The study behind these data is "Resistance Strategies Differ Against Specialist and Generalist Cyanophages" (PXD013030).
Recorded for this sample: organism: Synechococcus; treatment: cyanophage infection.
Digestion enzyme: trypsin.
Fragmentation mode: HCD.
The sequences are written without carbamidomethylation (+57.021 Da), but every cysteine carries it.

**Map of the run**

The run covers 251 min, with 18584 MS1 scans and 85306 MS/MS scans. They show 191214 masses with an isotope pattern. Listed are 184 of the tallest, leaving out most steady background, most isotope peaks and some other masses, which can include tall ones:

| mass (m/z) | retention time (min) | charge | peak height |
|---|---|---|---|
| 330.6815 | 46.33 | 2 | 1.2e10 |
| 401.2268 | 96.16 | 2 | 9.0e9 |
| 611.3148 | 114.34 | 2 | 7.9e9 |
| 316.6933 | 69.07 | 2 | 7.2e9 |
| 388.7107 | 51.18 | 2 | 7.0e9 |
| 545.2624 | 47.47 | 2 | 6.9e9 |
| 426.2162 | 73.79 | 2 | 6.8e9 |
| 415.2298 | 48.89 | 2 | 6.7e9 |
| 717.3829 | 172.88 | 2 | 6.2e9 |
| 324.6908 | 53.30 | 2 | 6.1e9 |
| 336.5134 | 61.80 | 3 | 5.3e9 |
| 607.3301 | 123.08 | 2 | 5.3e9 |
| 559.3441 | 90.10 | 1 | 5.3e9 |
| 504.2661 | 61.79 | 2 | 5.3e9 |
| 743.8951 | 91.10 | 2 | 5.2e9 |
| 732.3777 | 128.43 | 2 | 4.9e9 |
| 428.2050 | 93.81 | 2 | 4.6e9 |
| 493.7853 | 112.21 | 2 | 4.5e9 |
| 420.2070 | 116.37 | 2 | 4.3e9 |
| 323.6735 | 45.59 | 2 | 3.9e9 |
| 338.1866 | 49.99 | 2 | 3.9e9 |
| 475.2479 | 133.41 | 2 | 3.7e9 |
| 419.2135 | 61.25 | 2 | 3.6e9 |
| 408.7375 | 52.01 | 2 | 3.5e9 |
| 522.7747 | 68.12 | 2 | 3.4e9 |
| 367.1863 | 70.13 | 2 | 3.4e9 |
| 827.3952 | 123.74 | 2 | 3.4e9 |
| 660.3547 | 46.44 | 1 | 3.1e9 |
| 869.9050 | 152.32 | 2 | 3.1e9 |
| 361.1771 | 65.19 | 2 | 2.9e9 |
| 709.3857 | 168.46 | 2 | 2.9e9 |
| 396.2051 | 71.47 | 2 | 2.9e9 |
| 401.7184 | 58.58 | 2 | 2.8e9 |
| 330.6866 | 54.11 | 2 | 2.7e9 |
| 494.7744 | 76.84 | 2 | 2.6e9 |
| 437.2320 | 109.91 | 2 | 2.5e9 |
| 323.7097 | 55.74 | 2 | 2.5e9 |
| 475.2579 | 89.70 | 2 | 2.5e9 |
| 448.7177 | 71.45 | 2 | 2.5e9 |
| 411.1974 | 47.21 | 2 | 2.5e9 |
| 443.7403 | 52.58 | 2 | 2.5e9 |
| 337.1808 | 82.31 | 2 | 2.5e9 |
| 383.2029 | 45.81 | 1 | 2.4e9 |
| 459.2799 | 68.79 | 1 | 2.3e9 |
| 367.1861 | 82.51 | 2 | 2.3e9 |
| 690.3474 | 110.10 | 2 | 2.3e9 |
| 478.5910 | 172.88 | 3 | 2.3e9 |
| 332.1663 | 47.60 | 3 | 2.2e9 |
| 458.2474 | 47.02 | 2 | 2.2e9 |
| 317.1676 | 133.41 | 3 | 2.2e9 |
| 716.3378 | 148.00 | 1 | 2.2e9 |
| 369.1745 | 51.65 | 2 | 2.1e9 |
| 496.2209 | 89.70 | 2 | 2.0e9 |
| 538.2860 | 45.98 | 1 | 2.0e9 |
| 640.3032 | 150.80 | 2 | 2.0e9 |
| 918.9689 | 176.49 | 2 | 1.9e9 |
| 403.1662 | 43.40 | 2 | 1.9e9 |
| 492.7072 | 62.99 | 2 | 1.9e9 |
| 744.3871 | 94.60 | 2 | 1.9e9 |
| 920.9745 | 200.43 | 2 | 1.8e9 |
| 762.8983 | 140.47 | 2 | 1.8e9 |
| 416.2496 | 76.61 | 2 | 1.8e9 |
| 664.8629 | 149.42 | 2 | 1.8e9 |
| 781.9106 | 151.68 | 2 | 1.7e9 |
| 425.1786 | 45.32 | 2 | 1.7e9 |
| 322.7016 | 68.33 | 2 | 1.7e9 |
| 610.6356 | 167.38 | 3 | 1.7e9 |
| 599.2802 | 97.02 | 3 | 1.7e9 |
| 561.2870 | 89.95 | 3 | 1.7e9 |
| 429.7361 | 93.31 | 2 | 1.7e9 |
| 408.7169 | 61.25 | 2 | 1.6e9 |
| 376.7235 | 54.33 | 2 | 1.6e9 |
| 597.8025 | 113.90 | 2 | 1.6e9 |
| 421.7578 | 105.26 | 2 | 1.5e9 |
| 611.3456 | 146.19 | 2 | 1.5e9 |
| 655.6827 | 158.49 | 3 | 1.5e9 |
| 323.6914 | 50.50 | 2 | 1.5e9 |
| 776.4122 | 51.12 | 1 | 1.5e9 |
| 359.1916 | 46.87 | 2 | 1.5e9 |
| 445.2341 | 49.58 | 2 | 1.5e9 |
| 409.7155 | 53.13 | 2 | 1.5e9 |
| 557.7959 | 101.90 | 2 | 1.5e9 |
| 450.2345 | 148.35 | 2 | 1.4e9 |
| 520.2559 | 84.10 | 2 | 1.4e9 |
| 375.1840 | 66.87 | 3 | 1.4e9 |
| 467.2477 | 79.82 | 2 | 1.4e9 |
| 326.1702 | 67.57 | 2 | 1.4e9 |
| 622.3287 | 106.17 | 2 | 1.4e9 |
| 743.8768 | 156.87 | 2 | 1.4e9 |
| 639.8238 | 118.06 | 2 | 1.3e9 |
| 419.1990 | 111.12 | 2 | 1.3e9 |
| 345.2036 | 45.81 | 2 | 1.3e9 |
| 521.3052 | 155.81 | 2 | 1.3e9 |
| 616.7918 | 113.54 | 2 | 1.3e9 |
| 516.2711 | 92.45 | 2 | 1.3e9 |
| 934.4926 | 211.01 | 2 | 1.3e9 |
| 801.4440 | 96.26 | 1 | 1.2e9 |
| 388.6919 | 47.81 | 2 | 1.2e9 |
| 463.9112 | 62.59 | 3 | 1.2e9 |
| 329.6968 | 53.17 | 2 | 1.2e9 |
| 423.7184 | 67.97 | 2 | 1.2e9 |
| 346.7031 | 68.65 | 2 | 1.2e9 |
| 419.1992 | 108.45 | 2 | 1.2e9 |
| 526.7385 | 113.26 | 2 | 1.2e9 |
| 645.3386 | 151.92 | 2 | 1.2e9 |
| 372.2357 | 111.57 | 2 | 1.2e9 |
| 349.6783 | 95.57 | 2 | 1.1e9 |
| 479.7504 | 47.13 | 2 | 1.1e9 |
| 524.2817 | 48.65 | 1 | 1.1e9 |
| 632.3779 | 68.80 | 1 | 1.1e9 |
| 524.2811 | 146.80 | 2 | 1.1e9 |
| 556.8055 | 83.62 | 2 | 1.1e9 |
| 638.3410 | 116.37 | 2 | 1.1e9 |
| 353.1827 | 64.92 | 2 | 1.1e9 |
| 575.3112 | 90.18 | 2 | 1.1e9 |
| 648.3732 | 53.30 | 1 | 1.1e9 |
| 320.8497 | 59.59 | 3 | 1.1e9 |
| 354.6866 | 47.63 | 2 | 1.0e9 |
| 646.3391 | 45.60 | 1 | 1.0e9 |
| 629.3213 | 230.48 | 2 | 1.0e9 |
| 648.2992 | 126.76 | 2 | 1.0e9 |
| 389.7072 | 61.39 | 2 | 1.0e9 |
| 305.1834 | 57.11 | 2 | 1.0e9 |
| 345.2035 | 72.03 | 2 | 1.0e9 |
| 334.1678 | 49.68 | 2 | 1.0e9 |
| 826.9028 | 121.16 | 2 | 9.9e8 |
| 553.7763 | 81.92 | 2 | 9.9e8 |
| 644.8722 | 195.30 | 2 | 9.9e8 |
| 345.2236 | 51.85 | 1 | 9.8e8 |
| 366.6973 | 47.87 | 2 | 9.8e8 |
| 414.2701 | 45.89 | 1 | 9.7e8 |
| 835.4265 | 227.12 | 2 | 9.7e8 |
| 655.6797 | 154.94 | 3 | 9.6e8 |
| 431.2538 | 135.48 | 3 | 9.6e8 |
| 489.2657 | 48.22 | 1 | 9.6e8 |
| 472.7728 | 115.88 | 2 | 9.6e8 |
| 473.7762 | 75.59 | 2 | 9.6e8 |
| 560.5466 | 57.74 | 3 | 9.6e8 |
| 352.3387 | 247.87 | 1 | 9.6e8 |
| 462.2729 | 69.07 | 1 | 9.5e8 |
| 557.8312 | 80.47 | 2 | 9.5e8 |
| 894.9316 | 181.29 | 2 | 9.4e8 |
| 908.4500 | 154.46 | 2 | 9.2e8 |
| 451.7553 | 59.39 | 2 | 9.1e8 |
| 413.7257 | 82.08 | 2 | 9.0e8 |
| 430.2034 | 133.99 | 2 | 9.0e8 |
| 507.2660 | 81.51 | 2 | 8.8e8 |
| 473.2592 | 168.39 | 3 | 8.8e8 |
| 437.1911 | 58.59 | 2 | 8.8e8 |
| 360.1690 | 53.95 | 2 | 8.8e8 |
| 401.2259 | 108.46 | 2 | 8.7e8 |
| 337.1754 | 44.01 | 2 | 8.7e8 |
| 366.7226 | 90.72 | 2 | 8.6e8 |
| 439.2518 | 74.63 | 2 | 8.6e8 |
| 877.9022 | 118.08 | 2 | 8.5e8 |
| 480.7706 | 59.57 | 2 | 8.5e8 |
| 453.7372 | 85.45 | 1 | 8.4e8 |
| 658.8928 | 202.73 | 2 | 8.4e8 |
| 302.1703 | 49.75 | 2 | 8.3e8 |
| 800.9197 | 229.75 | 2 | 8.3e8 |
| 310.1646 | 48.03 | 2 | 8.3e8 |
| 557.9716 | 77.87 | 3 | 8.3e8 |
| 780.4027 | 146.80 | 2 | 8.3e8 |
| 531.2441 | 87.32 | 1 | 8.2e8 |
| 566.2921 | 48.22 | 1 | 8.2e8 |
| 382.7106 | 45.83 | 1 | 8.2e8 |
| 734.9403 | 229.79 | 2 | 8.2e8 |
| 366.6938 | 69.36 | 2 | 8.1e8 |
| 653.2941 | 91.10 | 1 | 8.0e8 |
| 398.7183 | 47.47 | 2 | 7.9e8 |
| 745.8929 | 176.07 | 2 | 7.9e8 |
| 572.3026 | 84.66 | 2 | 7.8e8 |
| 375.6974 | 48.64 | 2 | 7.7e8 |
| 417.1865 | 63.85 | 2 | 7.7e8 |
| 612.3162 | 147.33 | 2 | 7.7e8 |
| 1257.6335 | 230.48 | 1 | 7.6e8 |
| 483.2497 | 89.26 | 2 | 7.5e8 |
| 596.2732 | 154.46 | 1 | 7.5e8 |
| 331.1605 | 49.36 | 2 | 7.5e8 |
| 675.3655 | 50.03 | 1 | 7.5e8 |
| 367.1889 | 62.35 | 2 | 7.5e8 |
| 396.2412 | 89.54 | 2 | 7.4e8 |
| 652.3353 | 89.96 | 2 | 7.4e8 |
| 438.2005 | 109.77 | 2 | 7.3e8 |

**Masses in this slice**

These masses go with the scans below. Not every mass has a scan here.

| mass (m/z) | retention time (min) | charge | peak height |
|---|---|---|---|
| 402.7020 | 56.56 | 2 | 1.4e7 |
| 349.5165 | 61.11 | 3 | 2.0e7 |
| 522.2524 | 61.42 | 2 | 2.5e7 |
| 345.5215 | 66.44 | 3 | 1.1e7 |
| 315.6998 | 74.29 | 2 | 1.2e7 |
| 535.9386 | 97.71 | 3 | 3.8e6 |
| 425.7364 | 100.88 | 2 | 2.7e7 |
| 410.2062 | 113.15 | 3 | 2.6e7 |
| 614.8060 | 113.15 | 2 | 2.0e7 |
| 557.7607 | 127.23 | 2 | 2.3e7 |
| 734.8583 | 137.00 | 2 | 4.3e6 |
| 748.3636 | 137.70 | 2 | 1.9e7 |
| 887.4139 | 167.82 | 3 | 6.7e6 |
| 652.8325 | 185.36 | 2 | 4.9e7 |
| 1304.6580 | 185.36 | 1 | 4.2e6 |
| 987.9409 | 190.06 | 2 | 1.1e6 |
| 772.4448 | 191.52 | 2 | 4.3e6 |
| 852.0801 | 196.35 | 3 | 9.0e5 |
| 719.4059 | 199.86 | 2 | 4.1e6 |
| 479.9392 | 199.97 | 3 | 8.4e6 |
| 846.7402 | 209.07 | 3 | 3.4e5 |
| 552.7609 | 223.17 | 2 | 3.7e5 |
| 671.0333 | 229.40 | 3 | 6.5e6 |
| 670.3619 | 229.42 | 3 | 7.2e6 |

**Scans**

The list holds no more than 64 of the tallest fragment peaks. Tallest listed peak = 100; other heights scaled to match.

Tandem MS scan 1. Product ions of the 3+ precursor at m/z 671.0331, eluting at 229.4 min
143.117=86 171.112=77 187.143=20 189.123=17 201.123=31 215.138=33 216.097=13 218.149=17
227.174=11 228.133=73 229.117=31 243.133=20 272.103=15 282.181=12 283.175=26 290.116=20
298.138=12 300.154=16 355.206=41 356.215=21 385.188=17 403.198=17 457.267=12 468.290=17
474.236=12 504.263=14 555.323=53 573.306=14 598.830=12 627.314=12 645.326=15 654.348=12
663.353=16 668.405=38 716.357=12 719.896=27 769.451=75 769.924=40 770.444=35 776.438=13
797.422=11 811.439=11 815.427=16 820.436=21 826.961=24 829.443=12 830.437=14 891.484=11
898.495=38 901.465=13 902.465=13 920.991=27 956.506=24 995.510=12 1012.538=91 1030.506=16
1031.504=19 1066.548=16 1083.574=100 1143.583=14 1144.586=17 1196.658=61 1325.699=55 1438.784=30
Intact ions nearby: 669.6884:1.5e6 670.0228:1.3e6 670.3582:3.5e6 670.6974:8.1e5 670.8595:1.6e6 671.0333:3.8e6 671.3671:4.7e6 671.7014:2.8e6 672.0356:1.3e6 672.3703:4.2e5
Top candidate: VEAATPLALLEAAYHLGNR as its M+2 isotope
Reliability: fair
Lower-ranked matches: -
Peak identities: y7 830.437; y8 901.465; y9 1030.506; y10 1143.583; b2 229.117; b3 300.154; y15-NH3^2 811.439; a2 201.123; y8 13C 902.465; y9 13C 1031.504; y10 13C 1144.586

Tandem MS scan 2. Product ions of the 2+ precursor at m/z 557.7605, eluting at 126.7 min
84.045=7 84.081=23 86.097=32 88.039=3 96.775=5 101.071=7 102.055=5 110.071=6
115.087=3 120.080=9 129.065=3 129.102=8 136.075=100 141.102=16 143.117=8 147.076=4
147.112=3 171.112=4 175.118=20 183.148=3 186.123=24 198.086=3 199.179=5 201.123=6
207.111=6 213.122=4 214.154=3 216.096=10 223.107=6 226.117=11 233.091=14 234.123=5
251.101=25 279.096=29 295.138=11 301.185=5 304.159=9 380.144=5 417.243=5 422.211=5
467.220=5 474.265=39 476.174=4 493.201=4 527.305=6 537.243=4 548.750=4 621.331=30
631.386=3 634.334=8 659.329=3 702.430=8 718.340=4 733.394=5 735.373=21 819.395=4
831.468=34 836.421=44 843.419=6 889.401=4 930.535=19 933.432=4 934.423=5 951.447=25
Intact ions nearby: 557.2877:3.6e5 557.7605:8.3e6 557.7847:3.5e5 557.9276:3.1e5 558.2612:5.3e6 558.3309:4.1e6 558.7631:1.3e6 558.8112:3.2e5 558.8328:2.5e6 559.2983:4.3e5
Top candidate: YDTNFGIER
Reliability: firm
Lower-ranked matches: -
Peak identities: y1 175.118; y2 304.159; y3 417.243; y4 474.265; y5 621.331; y6 735.373; y7 836.421; y8 951.447; b2 279.096; b3 380.144; y7-NH3 819.395; y8-H2O 933.432; y8-NH3 934.423; y8-H2O^2 467.220; b4-H2O 476.174; a2 251.101; precursor-H2O^2 548.750; internal GI-CO 143.117; internal GI 171.112; internal TN-H2O 198.086; internal TN 216.096; imm. E-H2O 84.045; imm. L/I 86.097; imm. D 88.039; imm. E 102.055; imm. F 120.080; imm. Y 136.075

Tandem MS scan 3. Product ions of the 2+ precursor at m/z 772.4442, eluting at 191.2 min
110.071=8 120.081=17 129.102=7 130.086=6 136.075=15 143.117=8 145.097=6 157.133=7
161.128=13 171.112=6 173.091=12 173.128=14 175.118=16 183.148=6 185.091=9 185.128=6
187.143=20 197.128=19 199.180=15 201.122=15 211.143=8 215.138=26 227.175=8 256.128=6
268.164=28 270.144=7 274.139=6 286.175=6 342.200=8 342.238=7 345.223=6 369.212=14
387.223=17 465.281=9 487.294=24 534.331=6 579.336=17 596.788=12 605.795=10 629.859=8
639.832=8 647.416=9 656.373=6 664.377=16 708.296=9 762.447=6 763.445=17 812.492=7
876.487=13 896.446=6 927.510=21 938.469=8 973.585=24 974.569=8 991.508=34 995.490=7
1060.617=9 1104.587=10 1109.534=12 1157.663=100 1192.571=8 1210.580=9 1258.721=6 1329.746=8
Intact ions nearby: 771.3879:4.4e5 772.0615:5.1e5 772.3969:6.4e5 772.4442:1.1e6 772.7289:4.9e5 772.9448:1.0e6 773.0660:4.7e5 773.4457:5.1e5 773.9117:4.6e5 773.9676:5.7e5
Top candidate: LTATPSPLVYVINR
Reliability: firm
Lower-ranked matches: -
Peak identities: y1 175.118; y5 664.377; y6 763.445; y8 973.585; y8^2 487.294; y9 1060.617; y10 1157.663; y10^2 579.336; y11 1258.721; y11^2 629.859; y12 1329.746; b2 215.138; b3 286.175; b4 387.223; y12-H2O^2 656.373; b2-H2O 197.128; b3-H2O 268.164; b4-H2O 369.212; a2 187.143; internal TA-CO 145.097; internal TA 173.091; internal PL-CO 183.148; internal PS 185.091; internal PL 211.143; internal TAT-H2O 256.128; internal ATP 270.144; internal TAT 274.139; imm. Y 136.075

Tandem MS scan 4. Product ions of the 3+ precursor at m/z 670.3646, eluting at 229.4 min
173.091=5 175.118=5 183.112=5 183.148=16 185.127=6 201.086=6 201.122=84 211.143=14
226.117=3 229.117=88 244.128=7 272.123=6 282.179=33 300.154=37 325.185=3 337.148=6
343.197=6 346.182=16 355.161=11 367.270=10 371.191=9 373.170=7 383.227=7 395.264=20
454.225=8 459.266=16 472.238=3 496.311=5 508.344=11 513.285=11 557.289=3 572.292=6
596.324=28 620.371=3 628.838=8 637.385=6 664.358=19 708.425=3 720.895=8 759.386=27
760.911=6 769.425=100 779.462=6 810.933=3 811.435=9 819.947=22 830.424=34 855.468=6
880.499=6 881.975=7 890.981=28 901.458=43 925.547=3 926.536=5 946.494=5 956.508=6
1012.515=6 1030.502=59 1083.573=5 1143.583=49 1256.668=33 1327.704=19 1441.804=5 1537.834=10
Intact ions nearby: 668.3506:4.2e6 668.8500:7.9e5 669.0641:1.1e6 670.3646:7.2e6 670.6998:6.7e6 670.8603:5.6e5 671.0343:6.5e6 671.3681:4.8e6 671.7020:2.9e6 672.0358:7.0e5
Top candidate: VEAATPLALLEAAYHLGNR
Reliability: firm
Lower-ranked matches: -
Peak identities: y1 175.118; y3 346.182; y4 459.266; y5 596.324; y6 759.386; y7 830.424; y8 901.458; y9 1030.502; y10 1143.583; y10^2 572.292; y11 1256.668; y11^2 628.838; y12 1327.704; y12^2 664.358; y13^2 720.895; y14 1537.834; y14^2 769.425; y15^2 819.947; y16^2 855.468; y17^2 890.981; b2 229.117; b3 300.154; b4 371.191; b5 472.238; y14-NH3^2 760.911; y15-NH3^2 811.435; y17-H2O^2 881.975; y18-H2O^2 946.494; b5-H2O 454.225; a2 201.122; a4 343.197; internal AT 173.091; internal PL-CO 183.148; internal LA 185.127; internal EA 201.086; internal PL 211.143; internal AAT-H2O 226.117; internal AAT 244.128; internal EAA 272.123; internal PLA 282.179; internal EAAT 373.170; internal ATPL 383.227; internal PLAL 395.264; internal PLALL 508.344; internal PLALLE 637.385

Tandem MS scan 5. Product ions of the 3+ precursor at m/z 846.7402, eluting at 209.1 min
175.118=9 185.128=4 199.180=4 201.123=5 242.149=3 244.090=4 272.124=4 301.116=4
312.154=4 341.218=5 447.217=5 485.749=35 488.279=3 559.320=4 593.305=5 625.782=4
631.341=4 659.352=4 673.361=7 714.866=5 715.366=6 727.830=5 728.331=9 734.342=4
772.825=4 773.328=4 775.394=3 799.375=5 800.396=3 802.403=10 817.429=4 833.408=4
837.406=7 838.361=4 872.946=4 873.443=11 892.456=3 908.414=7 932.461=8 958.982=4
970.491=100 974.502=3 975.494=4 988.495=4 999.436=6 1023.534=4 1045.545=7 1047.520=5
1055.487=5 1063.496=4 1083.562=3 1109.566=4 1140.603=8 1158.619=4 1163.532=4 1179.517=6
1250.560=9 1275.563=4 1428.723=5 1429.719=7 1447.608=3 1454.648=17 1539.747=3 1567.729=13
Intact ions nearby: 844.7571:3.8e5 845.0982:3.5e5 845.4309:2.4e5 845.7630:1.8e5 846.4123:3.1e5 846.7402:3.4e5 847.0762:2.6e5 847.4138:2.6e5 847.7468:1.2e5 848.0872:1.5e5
Top candidate: GDAVLHPMGWDAFGLPAENAAIER as its M+1 isotope
Reliability: good
Lower-ranked matches: -
Peak identities: y1 175.118; y4 488.279; y5 559.320; y6 673.361; y7 802.403; y8 873.443; y9 970.491; y9^2 485.749; y10 1083.562; y11 1140.603; b3 244.090; b6 593.305; b11 1179.517; b12 1250.560; b12^2 625.782; b14 1454.648; b14^2 727.830; b15 1567.729; internal AI 185.128; b14^2 13C 728.331

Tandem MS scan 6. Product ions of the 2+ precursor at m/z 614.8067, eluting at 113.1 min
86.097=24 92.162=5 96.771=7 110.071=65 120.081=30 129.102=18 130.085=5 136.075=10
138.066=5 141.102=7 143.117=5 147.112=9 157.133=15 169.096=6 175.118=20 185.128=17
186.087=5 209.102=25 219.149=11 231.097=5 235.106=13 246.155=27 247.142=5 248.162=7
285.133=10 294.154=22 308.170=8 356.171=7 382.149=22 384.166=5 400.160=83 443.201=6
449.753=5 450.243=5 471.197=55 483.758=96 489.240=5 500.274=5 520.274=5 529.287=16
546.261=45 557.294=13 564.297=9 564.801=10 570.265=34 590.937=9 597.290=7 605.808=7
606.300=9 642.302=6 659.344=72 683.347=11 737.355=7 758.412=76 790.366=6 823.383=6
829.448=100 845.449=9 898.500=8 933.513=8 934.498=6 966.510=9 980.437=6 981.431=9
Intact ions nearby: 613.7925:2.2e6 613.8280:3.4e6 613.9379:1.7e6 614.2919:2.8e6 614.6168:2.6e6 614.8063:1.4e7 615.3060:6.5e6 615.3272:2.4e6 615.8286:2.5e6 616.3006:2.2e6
Top candidate: DFHAVIGNEAR
Reliability: firm
Lower-ranked matches: -
Peak identities: y1 175.118; y2 246.155; y4 489.240; y5 546.261; y6 659.344; y7 758.412; y8 829.448; y9 966.510; y9^2 483.758; y10^2 557.294; b3 400.160; b4 471.197; b5 570.265; b6 683.347; b3-H2O 382.149; a2 235.106; a4 443.201; internal HA 209.102; internal FH 285.133; internal HAV 308.170; internal FHA 356.171; imm. L/I 86.097; imm. H 110.071; imm. F 120.081

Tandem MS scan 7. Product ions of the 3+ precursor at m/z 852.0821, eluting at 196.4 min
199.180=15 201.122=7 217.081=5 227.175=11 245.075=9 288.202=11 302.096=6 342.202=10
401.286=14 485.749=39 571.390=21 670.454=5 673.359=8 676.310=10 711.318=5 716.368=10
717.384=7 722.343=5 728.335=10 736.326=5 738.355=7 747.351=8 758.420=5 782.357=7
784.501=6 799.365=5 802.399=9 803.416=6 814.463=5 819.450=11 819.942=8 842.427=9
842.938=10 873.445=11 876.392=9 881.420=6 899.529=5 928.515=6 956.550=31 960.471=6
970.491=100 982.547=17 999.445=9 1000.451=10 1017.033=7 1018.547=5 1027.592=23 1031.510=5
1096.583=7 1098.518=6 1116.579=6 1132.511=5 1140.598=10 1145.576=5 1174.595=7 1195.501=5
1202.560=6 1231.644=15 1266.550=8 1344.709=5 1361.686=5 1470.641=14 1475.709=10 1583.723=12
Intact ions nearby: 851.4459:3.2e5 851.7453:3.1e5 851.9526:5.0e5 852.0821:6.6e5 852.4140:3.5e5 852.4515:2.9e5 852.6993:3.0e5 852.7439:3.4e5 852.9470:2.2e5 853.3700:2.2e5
Top candidate: GDAVLHPM(+15.99)GWDAFGLPAENAAIER as its M+1 isotope
Reliability: fair
Lower-ranked matches: GDAVLHPMGW(+15.99)DAFGLPAENAAIER as its M+1 isotope - speculative
The doubt is over which residue is modified.
Peak identities for the leading candidate: y6 673.359; y7 802.399; y8 873.445; y9 970.491; y9^2 485.749; y11 1140.598; b12 1266.550; b14 1470.641; b15 1583.723; b9-H2O 876.392; b12-CH4SO 1202.560

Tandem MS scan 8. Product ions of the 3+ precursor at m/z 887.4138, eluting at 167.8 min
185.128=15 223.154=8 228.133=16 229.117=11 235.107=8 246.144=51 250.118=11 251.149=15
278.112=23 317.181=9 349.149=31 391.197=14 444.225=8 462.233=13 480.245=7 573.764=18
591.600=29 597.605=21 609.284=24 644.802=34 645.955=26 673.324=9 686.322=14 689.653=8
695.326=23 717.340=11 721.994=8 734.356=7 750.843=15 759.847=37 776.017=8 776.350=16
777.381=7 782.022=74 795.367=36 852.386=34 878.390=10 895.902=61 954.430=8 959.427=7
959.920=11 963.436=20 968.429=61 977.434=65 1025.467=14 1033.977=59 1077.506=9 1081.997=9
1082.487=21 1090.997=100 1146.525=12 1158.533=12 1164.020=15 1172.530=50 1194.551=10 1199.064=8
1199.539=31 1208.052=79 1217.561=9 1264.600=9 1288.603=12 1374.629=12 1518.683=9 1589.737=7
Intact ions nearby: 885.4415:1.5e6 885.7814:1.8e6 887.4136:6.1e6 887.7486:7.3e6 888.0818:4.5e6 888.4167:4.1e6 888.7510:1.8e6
Top candidate: HIQSNHGLSGDAATEANSYINYAIN
Reliability: firm
Lower-ranked matches: -
Peak identities: y2 246.144; y3 317.181; y4 480.245; b2 251.149; b6 717.340; b8^2 444.225; b11 1146.525; b11^2 573.764; b12 1217.561; b12^2 609.284; b13 1288.603; b13^2 644.802; b14^2 695.326; b15 1518.683; b15^2 759.847; b16 1589.737; b16^2 795.367; b17^2 852.386; b18^2 895.902; b19^2 977.434; b20^2 1033.977; b21^2 1090.997; b22^2 1172.530; b23^2 1208.052; b24^2 1264.600; y2-H2O 228.133; y2-NH3 229.117; y4-H2O 462.233; b14-H2O^2 686.322; b15-H2O^2 750.843; b19-H2O^2 968.429; b20-NH3^2 1025.467; b21-H2O^2 1081.997; b21-NH3^2 1082.487; b22-NH3^2 1164.020; a2 223.154; internal AI 185.128; internal YA 235.107; internal NY-CO 250.118; internal NY 278.112; internal NYA 349.149; internal YIN 391.197

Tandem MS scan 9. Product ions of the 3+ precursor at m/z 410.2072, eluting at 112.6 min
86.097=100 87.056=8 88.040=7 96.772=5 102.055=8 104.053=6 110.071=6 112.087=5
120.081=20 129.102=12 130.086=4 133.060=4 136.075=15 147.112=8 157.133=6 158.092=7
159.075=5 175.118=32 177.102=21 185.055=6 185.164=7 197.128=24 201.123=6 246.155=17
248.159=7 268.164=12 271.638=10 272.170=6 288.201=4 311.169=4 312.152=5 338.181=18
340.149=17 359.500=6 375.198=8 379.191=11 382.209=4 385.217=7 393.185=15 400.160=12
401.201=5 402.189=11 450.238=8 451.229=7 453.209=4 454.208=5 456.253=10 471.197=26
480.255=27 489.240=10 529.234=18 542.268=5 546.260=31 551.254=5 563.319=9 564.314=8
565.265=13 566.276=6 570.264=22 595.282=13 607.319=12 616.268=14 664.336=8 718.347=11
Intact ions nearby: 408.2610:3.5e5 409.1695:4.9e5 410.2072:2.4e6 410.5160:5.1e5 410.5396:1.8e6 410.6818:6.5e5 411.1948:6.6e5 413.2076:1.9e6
The same neutral mass as scan 6, at another charge and at about the same time. The peaks in common include that scan's b3, b4, b5, y1, y2, y4 and y5.
Top candidate: DFHAVIGNEAR
Reliability: firm
Lower-ranked matches: -
Peak identities: y1 175.118; y2 246.155; y3 375.198; y4 489.240; y5 546.260; b3 400.160; b4 471.197; b5 570.264; y1-NH3 158.092; y5-NH3 529.234; a1 88.040; a5 542.268; imm. L/I 86.097; imm. N 87.056; imm. E 102.055; imm. H 110.071; imm. R-NH3 112.087; imm. F 120.081

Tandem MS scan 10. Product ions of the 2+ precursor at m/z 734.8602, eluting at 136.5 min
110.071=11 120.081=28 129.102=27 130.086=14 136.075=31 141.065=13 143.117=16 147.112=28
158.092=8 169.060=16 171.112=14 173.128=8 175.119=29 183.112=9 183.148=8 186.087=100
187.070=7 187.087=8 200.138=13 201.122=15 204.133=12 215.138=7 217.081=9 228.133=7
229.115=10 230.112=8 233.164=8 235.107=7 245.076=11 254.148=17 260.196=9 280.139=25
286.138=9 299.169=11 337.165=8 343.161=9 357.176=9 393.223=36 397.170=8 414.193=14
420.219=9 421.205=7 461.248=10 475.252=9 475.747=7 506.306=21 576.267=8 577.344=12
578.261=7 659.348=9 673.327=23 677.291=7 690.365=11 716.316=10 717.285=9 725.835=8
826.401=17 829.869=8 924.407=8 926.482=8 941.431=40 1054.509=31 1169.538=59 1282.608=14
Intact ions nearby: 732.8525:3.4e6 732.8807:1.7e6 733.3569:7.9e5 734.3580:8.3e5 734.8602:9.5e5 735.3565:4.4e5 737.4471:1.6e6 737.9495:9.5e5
Top candidate: no reliable match

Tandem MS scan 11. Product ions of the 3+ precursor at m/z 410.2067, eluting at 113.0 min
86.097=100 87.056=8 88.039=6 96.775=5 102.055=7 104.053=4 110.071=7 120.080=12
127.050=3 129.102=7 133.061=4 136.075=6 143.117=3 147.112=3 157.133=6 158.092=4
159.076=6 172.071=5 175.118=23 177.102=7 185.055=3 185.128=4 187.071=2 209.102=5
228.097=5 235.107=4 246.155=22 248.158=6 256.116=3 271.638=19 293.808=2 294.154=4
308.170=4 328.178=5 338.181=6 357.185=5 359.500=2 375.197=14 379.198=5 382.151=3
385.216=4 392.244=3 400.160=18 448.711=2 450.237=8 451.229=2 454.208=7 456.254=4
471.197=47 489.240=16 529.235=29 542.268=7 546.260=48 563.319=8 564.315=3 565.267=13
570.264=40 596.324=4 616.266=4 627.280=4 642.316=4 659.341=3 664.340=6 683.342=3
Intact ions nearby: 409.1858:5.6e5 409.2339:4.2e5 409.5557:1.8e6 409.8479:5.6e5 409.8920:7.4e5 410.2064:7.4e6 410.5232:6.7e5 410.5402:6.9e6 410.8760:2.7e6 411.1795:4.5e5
The same neutral mass as scan 6, at another charge and at about the same time. The peaks in common include scan 6's b4, b5, b6, y1, y2, y4, y5 and y6.
Top candidate: DFHAVIGNEAR
Reliability: firm
Lower-ranked matches: -
Peak identities: y1 175.118; y2 246.155; y3 375.197; y4 489.240; y5 546.260; y6 659.341; b3 400.160; b4 471.197; b5 570.264; b6 683.342; y1-NH3 158.092; y3-H2O 357.185; y5-NH3 529.235; y6-NH3 642.316; b3-H2O 382.151; a1 88.039; a2 235.107; a5 542.268; internal GN 172.071; internal HA 209.102; internal HAV 308.170; imm. L/I 86.097; imm. N 87.056; imm. E 102.055; imm. H 110.071; imm. F 120.080

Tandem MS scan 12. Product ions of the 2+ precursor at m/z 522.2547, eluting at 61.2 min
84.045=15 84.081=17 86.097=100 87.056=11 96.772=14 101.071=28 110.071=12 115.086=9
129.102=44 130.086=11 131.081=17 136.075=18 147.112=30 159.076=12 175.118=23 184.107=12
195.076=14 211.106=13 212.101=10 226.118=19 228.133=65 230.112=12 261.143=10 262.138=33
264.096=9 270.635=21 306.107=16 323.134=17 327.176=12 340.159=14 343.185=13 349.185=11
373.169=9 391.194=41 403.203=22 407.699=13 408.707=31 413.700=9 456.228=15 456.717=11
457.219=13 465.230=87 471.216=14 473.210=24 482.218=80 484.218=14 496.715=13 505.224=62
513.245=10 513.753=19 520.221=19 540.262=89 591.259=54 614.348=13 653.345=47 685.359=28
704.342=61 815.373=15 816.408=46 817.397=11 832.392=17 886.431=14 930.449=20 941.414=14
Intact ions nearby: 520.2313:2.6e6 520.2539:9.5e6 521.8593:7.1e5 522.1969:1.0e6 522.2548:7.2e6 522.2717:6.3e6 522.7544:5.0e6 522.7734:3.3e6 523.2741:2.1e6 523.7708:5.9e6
Top candidate: NPQLAEEDK
Reliability: firm
Lower-ranked matches: -
Peak identities: y1 147.112; y2 262.138; y4 520.221; y5 591.259; y6 704.342; y7 832.392; y8^2 465.230; b2 212.101; b3 340.159; y1-H2O 129.102; y1-NH3 130.086; y3-H2O 373.169; y7-NH3 815.373; y7-H2O^2 407.699; y8-H2O^2 456.228; y8-NH3^2 456.717; b2-NH3 195.076; b3-NH3 323.134; a1 87.056; a2 184.107; precursor-H2O^2 513.245; imm. E-H2O 84.045; imm. K-NH3 84.081; imm. L/I 86.097; imm. Q 101.071; y8-NH3^2 13C 457.219
Likely also present: INYIHNNR, charge 2, m/z 522.27; its peaks: y1 175.118; b2 228.133; b3 391.194; y3 403.203; y4 540.262; y5 653.345; y6 816.408; y7 930.449

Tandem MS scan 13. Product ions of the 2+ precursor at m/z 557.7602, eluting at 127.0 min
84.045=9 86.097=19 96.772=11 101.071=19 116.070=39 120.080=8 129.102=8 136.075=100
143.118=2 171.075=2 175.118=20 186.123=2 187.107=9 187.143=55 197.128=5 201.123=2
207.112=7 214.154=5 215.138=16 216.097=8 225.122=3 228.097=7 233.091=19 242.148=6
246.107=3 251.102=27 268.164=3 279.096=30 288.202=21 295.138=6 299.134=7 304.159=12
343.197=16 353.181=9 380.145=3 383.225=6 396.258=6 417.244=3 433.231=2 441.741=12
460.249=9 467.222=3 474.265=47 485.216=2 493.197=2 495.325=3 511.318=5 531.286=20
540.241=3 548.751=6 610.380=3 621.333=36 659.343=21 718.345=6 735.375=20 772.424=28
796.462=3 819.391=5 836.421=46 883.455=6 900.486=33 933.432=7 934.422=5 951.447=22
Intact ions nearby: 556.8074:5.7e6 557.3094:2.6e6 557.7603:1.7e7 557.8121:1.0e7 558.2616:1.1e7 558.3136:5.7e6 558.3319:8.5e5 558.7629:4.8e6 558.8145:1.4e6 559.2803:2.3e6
The same precursor as scan 2 and at about the same time. The peaks in common include scan 2's y1, y2, y3, y4, y5, y6, y7 and y8.
Top candidate: YDTNFGIER
Reliability: firm
Lower-ranked matches: -
Peak identities: y1 175.118; y2 304.159; y3 417.244; y4 474.265; y5 621.333; y6 735.375; y7 836.421; y8 951.447; b2 279.096; b3 380.145; y6-NH3 718.345; y7-NH3 819.391; y8-H2O 933.432; y8-NH3 934.422; y8-H2O^2 467.222; a2 251.102; precursor-H2O^2 548.751; internal TN 216.097; imm. E-H2O 84.045; imm. L/I 86.097; imm. F 120.080; imm. Y 136.075

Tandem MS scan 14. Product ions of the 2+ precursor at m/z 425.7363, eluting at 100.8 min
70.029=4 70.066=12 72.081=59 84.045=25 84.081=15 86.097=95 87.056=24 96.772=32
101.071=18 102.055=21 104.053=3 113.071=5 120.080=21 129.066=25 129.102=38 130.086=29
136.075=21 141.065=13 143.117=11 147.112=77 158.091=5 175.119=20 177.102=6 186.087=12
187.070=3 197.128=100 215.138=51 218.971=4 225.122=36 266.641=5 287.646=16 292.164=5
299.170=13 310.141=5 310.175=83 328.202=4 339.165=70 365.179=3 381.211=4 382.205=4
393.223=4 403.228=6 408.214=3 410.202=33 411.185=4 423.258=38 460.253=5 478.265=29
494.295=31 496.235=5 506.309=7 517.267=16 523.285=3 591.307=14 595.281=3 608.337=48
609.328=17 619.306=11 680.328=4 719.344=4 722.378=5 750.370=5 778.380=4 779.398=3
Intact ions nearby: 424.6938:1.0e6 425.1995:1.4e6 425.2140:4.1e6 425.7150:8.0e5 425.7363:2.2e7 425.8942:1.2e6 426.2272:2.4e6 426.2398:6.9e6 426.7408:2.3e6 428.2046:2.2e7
Top candidate: ELNALYK
Reliability: good
Lower-ranked matches: -
Peak identities: y1 147.112; y2 310.175; y3 423.258; y4 494.295; y5 608.337; y1-H2O 129.102; y1-NH3 130.086; y2-H2O 292.164; y5-NH3 591.307; b2-H2O 225.122; b3-H2O 339.165; b4-H2O 410.202; b4-NH3 411.185; b5-H2O 523.285; a1 102.055; a2 215.138; internal NA-CO 158.091; internal NA 186.087; internal LNA 299.170; imm. E-H2O 84.045; imm. K-NH3 84.081; imm. L/I 86.097; imm. N 87.056; imm. Y 136.075

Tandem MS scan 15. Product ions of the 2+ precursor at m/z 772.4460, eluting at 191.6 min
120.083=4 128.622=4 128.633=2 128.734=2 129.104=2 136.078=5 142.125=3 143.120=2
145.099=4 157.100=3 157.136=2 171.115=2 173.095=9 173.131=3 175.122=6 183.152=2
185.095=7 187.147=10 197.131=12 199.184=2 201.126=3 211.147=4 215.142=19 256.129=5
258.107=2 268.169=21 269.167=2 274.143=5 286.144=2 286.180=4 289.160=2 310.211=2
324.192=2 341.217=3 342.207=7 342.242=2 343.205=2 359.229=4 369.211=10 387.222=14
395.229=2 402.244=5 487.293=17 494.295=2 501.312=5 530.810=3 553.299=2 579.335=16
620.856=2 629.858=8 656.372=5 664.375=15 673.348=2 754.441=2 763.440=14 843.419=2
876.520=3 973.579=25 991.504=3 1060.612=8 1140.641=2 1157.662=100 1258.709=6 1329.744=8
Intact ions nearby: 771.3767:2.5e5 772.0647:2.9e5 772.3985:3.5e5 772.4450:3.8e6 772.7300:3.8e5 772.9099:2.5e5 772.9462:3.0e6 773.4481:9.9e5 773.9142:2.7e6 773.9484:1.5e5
The same precursor as scan 3 and at about the same time. Shared peaks include that scan's y8, y8^2, y9, y10, y10^2, y11, y11^2 and y12.
Top candidate: LTATPSPLVYVINR
Reliability: firm
Lower-ranked matches: -
Peak identities: y2 289.160; y3 402.244; y4 501.312; y5 664.375; y6 763.440; y7 876.520; y8 973.579; y8^2 487.293; y9 1060.612; y9^2 530.810; y10 1157.662; y10^2 579.335; y11 1258.709; y11^2 629.858; y12 1329.744; b4 387.222; y10-NH3 1140.641; y11-H2O^2 620.856; y12-H2O^2 656.372; b4-H2O 369.211; b6-H2O 553.299; a4 359.229; internal PLV 310.211; internal PSPL 395.229; internal PSPLV 494.295

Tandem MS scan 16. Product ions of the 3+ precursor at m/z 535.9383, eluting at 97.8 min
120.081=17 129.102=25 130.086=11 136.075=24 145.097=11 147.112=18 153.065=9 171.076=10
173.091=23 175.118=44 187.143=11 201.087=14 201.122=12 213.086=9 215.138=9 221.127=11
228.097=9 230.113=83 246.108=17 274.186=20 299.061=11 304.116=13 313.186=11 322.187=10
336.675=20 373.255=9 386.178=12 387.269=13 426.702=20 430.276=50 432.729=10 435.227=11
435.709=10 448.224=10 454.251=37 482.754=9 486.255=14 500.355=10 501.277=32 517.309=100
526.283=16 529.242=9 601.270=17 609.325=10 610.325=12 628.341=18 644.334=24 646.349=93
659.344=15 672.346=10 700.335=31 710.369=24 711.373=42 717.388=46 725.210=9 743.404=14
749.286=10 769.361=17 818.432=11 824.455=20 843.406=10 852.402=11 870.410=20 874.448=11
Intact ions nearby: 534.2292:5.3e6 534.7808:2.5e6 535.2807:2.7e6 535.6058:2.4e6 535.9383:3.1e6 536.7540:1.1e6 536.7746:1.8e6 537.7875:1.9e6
Top candidate: TFHTGGVSTAESGVVR as its M+1 isotope
Reliability: firm
Lower-ranked matches: -
Peak identities: y1 175.118; y2 274.186; y3 373.255; y4 430.276; y5 517.309; y6 646.349; y7 717.388; y8 818.432; b3 386.178; b6 601.270; b7 700.335; y6-H2O 628.341; b8-H2O 769.361; b9-H2O 870.410; b9-H2O^2 435.709; a2 221.127; a7 672.346; internal TA-CO 145.097; internal TA 173.091; internal AE 201.087; imm. F 120.081

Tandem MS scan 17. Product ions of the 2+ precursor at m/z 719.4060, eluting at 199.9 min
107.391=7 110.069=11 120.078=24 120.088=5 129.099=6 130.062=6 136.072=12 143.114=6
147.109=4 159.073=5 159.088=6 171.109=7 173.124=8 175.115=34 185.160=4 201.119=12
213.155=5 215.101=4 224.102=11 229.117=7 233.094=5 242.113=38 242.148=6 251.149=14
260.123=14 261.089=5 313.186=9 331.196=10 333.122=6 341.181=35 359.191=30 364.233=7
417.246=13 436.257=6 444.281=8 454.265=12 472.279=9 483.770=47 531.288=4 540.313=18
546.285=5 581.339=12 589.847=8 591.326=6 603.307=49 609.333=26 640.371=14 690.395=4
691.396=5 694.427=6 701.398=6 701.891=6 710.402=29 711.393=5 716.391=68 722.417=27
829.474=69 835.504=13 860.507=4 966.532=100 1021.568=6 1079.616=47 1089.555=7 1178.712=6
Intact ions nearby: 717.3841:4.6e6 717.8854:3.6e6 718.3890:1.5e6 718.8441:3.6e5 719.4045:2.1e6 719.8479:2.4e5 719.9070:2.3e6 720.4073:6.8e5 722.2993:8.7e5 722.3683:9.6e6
Top candidate: GTTVLHLLGELER
Reliability: firm
Lower-ranked matches: -
Peak identities: y3 417.246; y4 546.285; y5 603.307; y6 716.391; y7 829.474; y8 966.532; y8^2 483.770; y9 1079.616; y9^2 540.313; y10^2 589.847; y11^2 640.371; b3 260.123; b4 359.191; b5 472.279; b6 609.333; b7 722.417; b8 835.504; b10 1021.568; y10-NH3^2 581.339; b3-H2O 242.113; b4-H2O 341.181; b5-H2O 454.265; b6-H2O 591.326; a4 331.196; a5 444.281; a7 694.427; precursor-H2O^2 710.402; internal LH 251.149; internal LHL 364.233; imm. H 110.069

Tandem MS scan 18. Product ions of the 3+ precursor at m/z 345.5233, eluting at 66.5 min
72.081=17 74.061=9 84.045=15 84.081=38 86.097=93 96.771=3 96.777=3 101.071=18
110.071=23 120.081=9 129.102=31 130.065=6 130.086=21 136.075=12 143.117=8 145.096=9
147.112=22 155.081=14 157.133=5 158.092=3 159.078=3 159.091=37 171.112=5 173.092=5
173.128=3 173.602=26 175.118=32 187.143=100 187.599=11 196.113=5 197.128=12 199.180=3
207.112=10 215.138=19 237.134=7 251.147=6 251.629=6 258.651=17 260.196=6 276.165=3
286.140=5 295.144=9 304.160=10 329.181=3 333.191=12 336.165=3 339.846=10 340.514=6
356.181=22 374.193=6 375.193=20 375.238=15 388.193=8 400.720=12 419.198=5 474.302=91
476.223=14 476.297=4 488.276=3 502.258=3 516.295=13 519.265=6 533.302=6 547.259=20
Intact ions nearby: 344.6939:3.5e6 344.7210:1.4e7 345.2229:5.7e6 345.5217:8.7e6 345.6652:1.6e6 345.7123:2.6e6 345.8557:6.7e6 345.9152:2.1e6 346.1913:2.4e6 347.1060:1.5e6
Top candidate: HVHQSLWK
Reliability: good
Lower-ranked matches: -
Peak identities: y1 147.112; y1^2 74.061; y2 333.191; y4 533.302; b2 237.134; b3 374.193; b3^2 187.599; b4 502.258; b4^2 251.629; b5^2 295.144; y1-H2O 129.102; y1-NH3 130.086; b3-H2O 356.181; b5-H2O^2 286.140; precursor-NH3^3 339.846; internal QSL 329.181; imm. V 72.081; imm. Q-NH3 84.045; imm. K-NH3 84.081; imm. L/I 86.097; imm. Q 101.071; imm. H 110.071; imm. W 159.091

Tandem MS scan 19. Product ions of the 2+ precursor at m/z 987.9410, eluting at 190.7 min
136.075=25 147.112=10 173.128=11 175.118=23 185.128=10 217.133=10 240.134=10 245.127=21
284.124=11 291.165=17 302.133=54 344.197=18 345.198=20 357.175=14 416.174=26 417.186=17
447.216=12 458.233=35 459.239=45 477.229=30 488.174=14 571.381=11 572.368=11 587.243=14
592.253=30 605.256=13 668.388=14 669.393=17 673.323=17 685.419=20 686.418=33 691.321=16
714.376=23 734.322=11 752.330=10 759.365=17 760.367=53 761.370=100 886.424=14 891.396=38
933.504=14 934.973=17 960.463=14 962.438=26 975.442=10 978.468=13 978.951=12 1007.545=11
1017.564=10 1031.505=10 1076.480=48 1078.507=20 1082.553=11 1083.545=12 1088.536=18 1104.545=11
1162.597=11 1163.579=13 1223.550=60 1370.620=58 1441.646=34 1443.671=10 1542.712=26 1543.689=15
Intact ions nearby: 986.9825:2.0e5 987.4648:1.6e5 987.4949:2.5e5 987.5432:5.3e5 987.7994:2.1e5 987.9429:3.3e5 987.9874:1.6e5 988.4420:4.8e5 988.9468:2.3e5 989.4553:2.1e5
Top candidate: VSDMTAFFNAEAVDGESGK
Reliability: firm
Lower-ranked matches: -
Peak identities: y1 147.112; y3 291.165; y5 477.229; y6 592.253; y7 691.321; y9 891.396; y10 962.438; y11 1076.480; y12 1223.550; y13 1370.620; y14 1441.646; y15 1542.712; b3 302.133; b6 605.256; b7 752.330; b3-H2O 284.124; b6-H2O 587.243; b7-H2O 734.322

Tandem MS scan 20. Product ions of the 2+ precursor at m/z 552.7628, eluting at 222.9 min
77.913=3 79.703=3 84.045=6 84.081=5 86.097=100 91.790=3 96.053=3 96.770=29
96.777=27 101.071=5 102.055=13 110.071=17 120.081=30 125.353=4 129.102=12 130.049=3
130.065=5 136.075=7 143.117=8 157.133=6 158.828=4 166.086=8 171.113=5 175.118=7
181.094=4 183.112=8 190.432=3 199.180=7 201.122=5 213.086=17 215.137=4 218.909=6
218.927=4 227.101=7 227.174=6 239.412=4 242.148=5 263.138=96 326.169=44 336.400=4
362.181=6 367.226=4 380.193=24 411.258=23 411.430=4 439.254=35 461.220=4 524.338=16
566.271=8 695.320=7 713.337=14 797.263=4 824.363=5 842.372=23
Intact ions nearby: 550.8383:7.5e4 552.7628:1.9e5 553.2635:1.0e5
Top candidate: ELHWFEPF
Reliability: firm
Lower-ranked matches: -
Peak identities: y1 166.086; y2 263.138; b3 380.193; b4 566.271; b5 713.337; b6 842.372; b3-H2O 362.181; b5-H2O 695.320; b6-H2O 824.363; b7-H2O^2 461.220; a1 102.055; a2 215.137; internal EP 227.101; imm. E-H2O 84.045; imm. L/I 86.097; imm. H 110.071; imm. F 120.081

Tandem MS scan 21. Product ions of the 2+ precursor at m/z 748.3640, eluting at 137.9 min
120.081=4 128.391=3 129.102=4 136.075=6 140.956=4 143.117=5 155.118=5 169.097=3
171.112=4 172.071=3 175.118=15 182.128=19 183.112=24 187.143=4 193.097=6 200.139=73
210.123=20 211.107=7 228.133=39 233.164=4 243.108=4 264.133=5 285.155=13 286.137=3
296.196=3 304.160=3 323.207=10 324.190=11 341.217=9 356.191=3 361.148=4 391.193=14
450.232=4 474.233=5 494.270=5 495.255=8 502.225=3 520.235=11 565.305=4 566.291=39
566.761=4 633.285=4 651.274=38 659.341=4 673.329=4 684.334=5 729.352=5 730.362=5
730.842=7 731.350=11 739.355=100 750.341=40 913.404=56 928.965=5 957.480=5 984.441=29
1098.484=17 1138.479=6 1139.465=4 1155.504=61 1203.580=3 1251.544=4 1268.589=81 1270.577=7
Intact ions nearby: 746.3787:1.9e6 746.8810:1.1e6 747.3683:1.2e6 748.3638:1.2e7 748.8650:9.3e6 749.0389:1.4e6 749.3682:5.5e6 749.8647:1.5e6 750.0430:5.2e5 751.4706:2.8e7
Top candidate: none found

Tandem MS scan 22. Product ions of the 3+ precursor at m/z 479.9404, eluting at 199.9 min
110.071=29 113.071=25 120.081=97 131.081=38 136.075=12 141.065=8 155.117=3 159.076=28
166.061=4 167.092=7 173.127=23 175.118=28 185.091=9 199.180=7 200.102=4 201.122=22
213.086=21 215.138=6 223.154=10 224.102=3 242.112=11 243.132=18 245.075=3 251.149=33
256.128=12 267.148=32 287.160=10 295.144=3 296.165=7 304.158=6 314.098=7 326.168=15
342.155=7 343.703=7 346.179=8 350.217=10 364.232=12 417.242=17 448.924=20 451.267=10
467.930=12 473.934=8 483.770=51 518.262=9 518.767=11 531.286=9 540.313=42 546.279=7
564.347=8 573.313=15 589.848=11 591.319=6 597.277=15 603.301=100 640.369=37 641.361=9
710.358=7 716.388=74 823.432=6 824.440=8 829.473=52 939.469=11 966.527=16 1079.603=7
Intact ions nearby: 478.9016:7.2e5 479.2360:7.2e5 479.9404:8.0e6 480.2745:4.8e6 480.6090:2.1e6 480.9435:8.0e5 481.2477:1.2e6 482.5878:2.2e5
The same neutral mass as scan 17, at another charge and at about the same time. Shared peaks include that scan's y6, y7, y8, y8^2, y9, y9^2, y10^2 and y11^2.
Top candidate: GTTVLHLLGELER
Reliability: firm
Lower-ranked matches: -
Peak identities: y1 175.118; y2 304.158; y3 417.242; y4 546.279; y5 603.301; y6 716.388; y7 829.473; y8 966.527; y8^2 483.770; y9 1079.603; y9^2 540.313; y10^2 589.848; y11^2 640.369; b2 159.076; b2-H2O 141.065; b3-H2O 242.112; b6-H2O 591.319; b6-H2O^2 296.165; a2 131.081; precursor-H2O^3 473.934; internal TV-CO 173.127; internal TV 201.122; internal EL-CO 215.138; internal LH-CO 223.154; internal EL 243.132; internal LH 251.149; internal VLH 350.217; internal LHL 364.232; internal TVLH 451.267; imm. H 110.071

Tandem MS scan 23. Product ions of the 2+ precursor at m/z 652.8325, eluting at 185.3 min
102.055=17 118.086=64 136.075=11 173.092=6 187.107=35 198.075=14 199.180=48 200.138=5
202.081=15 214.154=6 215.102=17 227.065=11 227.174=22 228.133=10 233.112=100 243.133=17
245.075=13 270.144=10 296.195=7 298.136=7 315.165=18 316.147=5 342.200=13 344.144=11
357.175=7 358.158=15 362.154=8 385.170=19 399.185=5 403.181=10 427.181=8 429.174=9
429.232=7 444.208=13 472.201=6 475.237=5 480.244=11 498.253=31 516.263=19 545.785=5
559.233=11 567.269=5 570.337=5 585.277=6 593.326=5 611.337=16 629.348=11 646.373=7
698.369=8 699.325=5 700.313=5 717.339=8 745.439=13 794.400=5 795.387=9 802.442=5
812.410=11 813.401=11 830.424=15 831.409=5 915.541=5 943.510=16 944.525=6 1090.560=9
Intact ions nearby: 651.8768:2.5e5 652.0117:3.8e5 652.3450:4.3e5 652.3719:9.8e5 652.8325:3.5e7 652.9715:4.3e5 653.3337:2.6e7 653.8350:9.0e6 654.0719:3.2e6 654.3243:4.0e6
Top candidate: LIDSSISNLEDV
Reliability: firm
Lower-ranked matches: -
Peak identities: y1 118.086; y2 233.112; y3 362.154; y4 475.237; b2 227.174; b3 342.200; b4 429.232; b5 516.263; b6 629.348; b8 830.424; b9 943.510; y2-H2O 215.102; y3-H2O 344.144; b5-H2O 498.253; b6-H2O 611.337; b7-H2O 698.369; b8-H2O 812.410; b8-NH3 813.401; a2 199.180; internal NL-CO 200.138; internal SN 202.081; internal ED-H2O 227.065; internal NL 228.133; internal LE 243.133; internal ED 245.075; internal IDS-H2O 298.136; internal ISN 315.165; internal IDS 316.147; internal NLE 357.175; internal LED 358.158; internal IDSS 403.181; internal SNLE 444.208; internal NLED 472.201; imm. E 102.055

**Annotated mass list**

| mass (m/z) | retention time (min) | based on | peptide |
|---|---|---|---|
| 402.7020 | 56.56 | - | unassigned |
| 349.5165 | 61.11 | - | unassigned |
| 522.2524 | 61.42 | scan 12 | NPQLAEEDK |
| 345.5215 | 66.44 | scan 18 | HVHQSLWK |
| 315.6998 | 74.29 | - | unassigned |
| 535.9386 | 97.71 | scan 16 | TFHTGGVSTAESGVVR as its M+1 isotope |
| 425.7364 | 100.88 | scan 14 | ELNALYK |
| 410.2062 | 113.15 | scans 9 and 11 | DFHAVIGNEAR |
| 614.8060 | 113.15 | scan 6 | DFHAVIGNEAR |
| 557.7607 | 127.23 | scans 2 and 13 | YDTNFGIER |
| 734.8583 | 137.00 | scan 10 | unassigned |
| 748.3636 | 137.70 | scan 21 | unassigned |
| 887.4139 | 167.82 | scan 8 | HIQSNHGLSGDAATEANSYINYAIN |
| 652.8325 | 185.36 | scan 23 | LIDSSISNLEDV |
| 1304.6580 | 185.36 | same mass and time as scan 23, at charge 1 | LIDSSISNLEDV |
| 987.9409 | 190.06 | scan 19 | VSDMTAFFNAEAVDGESGK |
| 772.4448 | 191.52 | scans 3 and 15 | LTATPSPLVYVINR |
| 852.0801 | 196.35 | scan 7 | GDAVLHPM(+15.99)GWDAFGLPAENAAIER as its M+1 isotope (site uncertain) |
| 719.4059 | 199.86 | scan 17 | GTTVLHLLGELER |
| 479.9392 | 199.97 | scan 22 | GTTVLHLLGELER |
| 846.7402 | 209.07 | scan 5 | GDAVLHPMGWDAFGLPAENAAIER as its M+1 isotope |
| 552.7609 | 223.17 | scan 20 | ELHWFEPF |
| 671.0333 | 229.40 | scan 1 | VEAATPLALLEAAYHLGNR as its M+2 isotope (uncertain) |
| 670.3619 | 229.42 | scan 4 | VEAATPLALLEAAYHLGNR |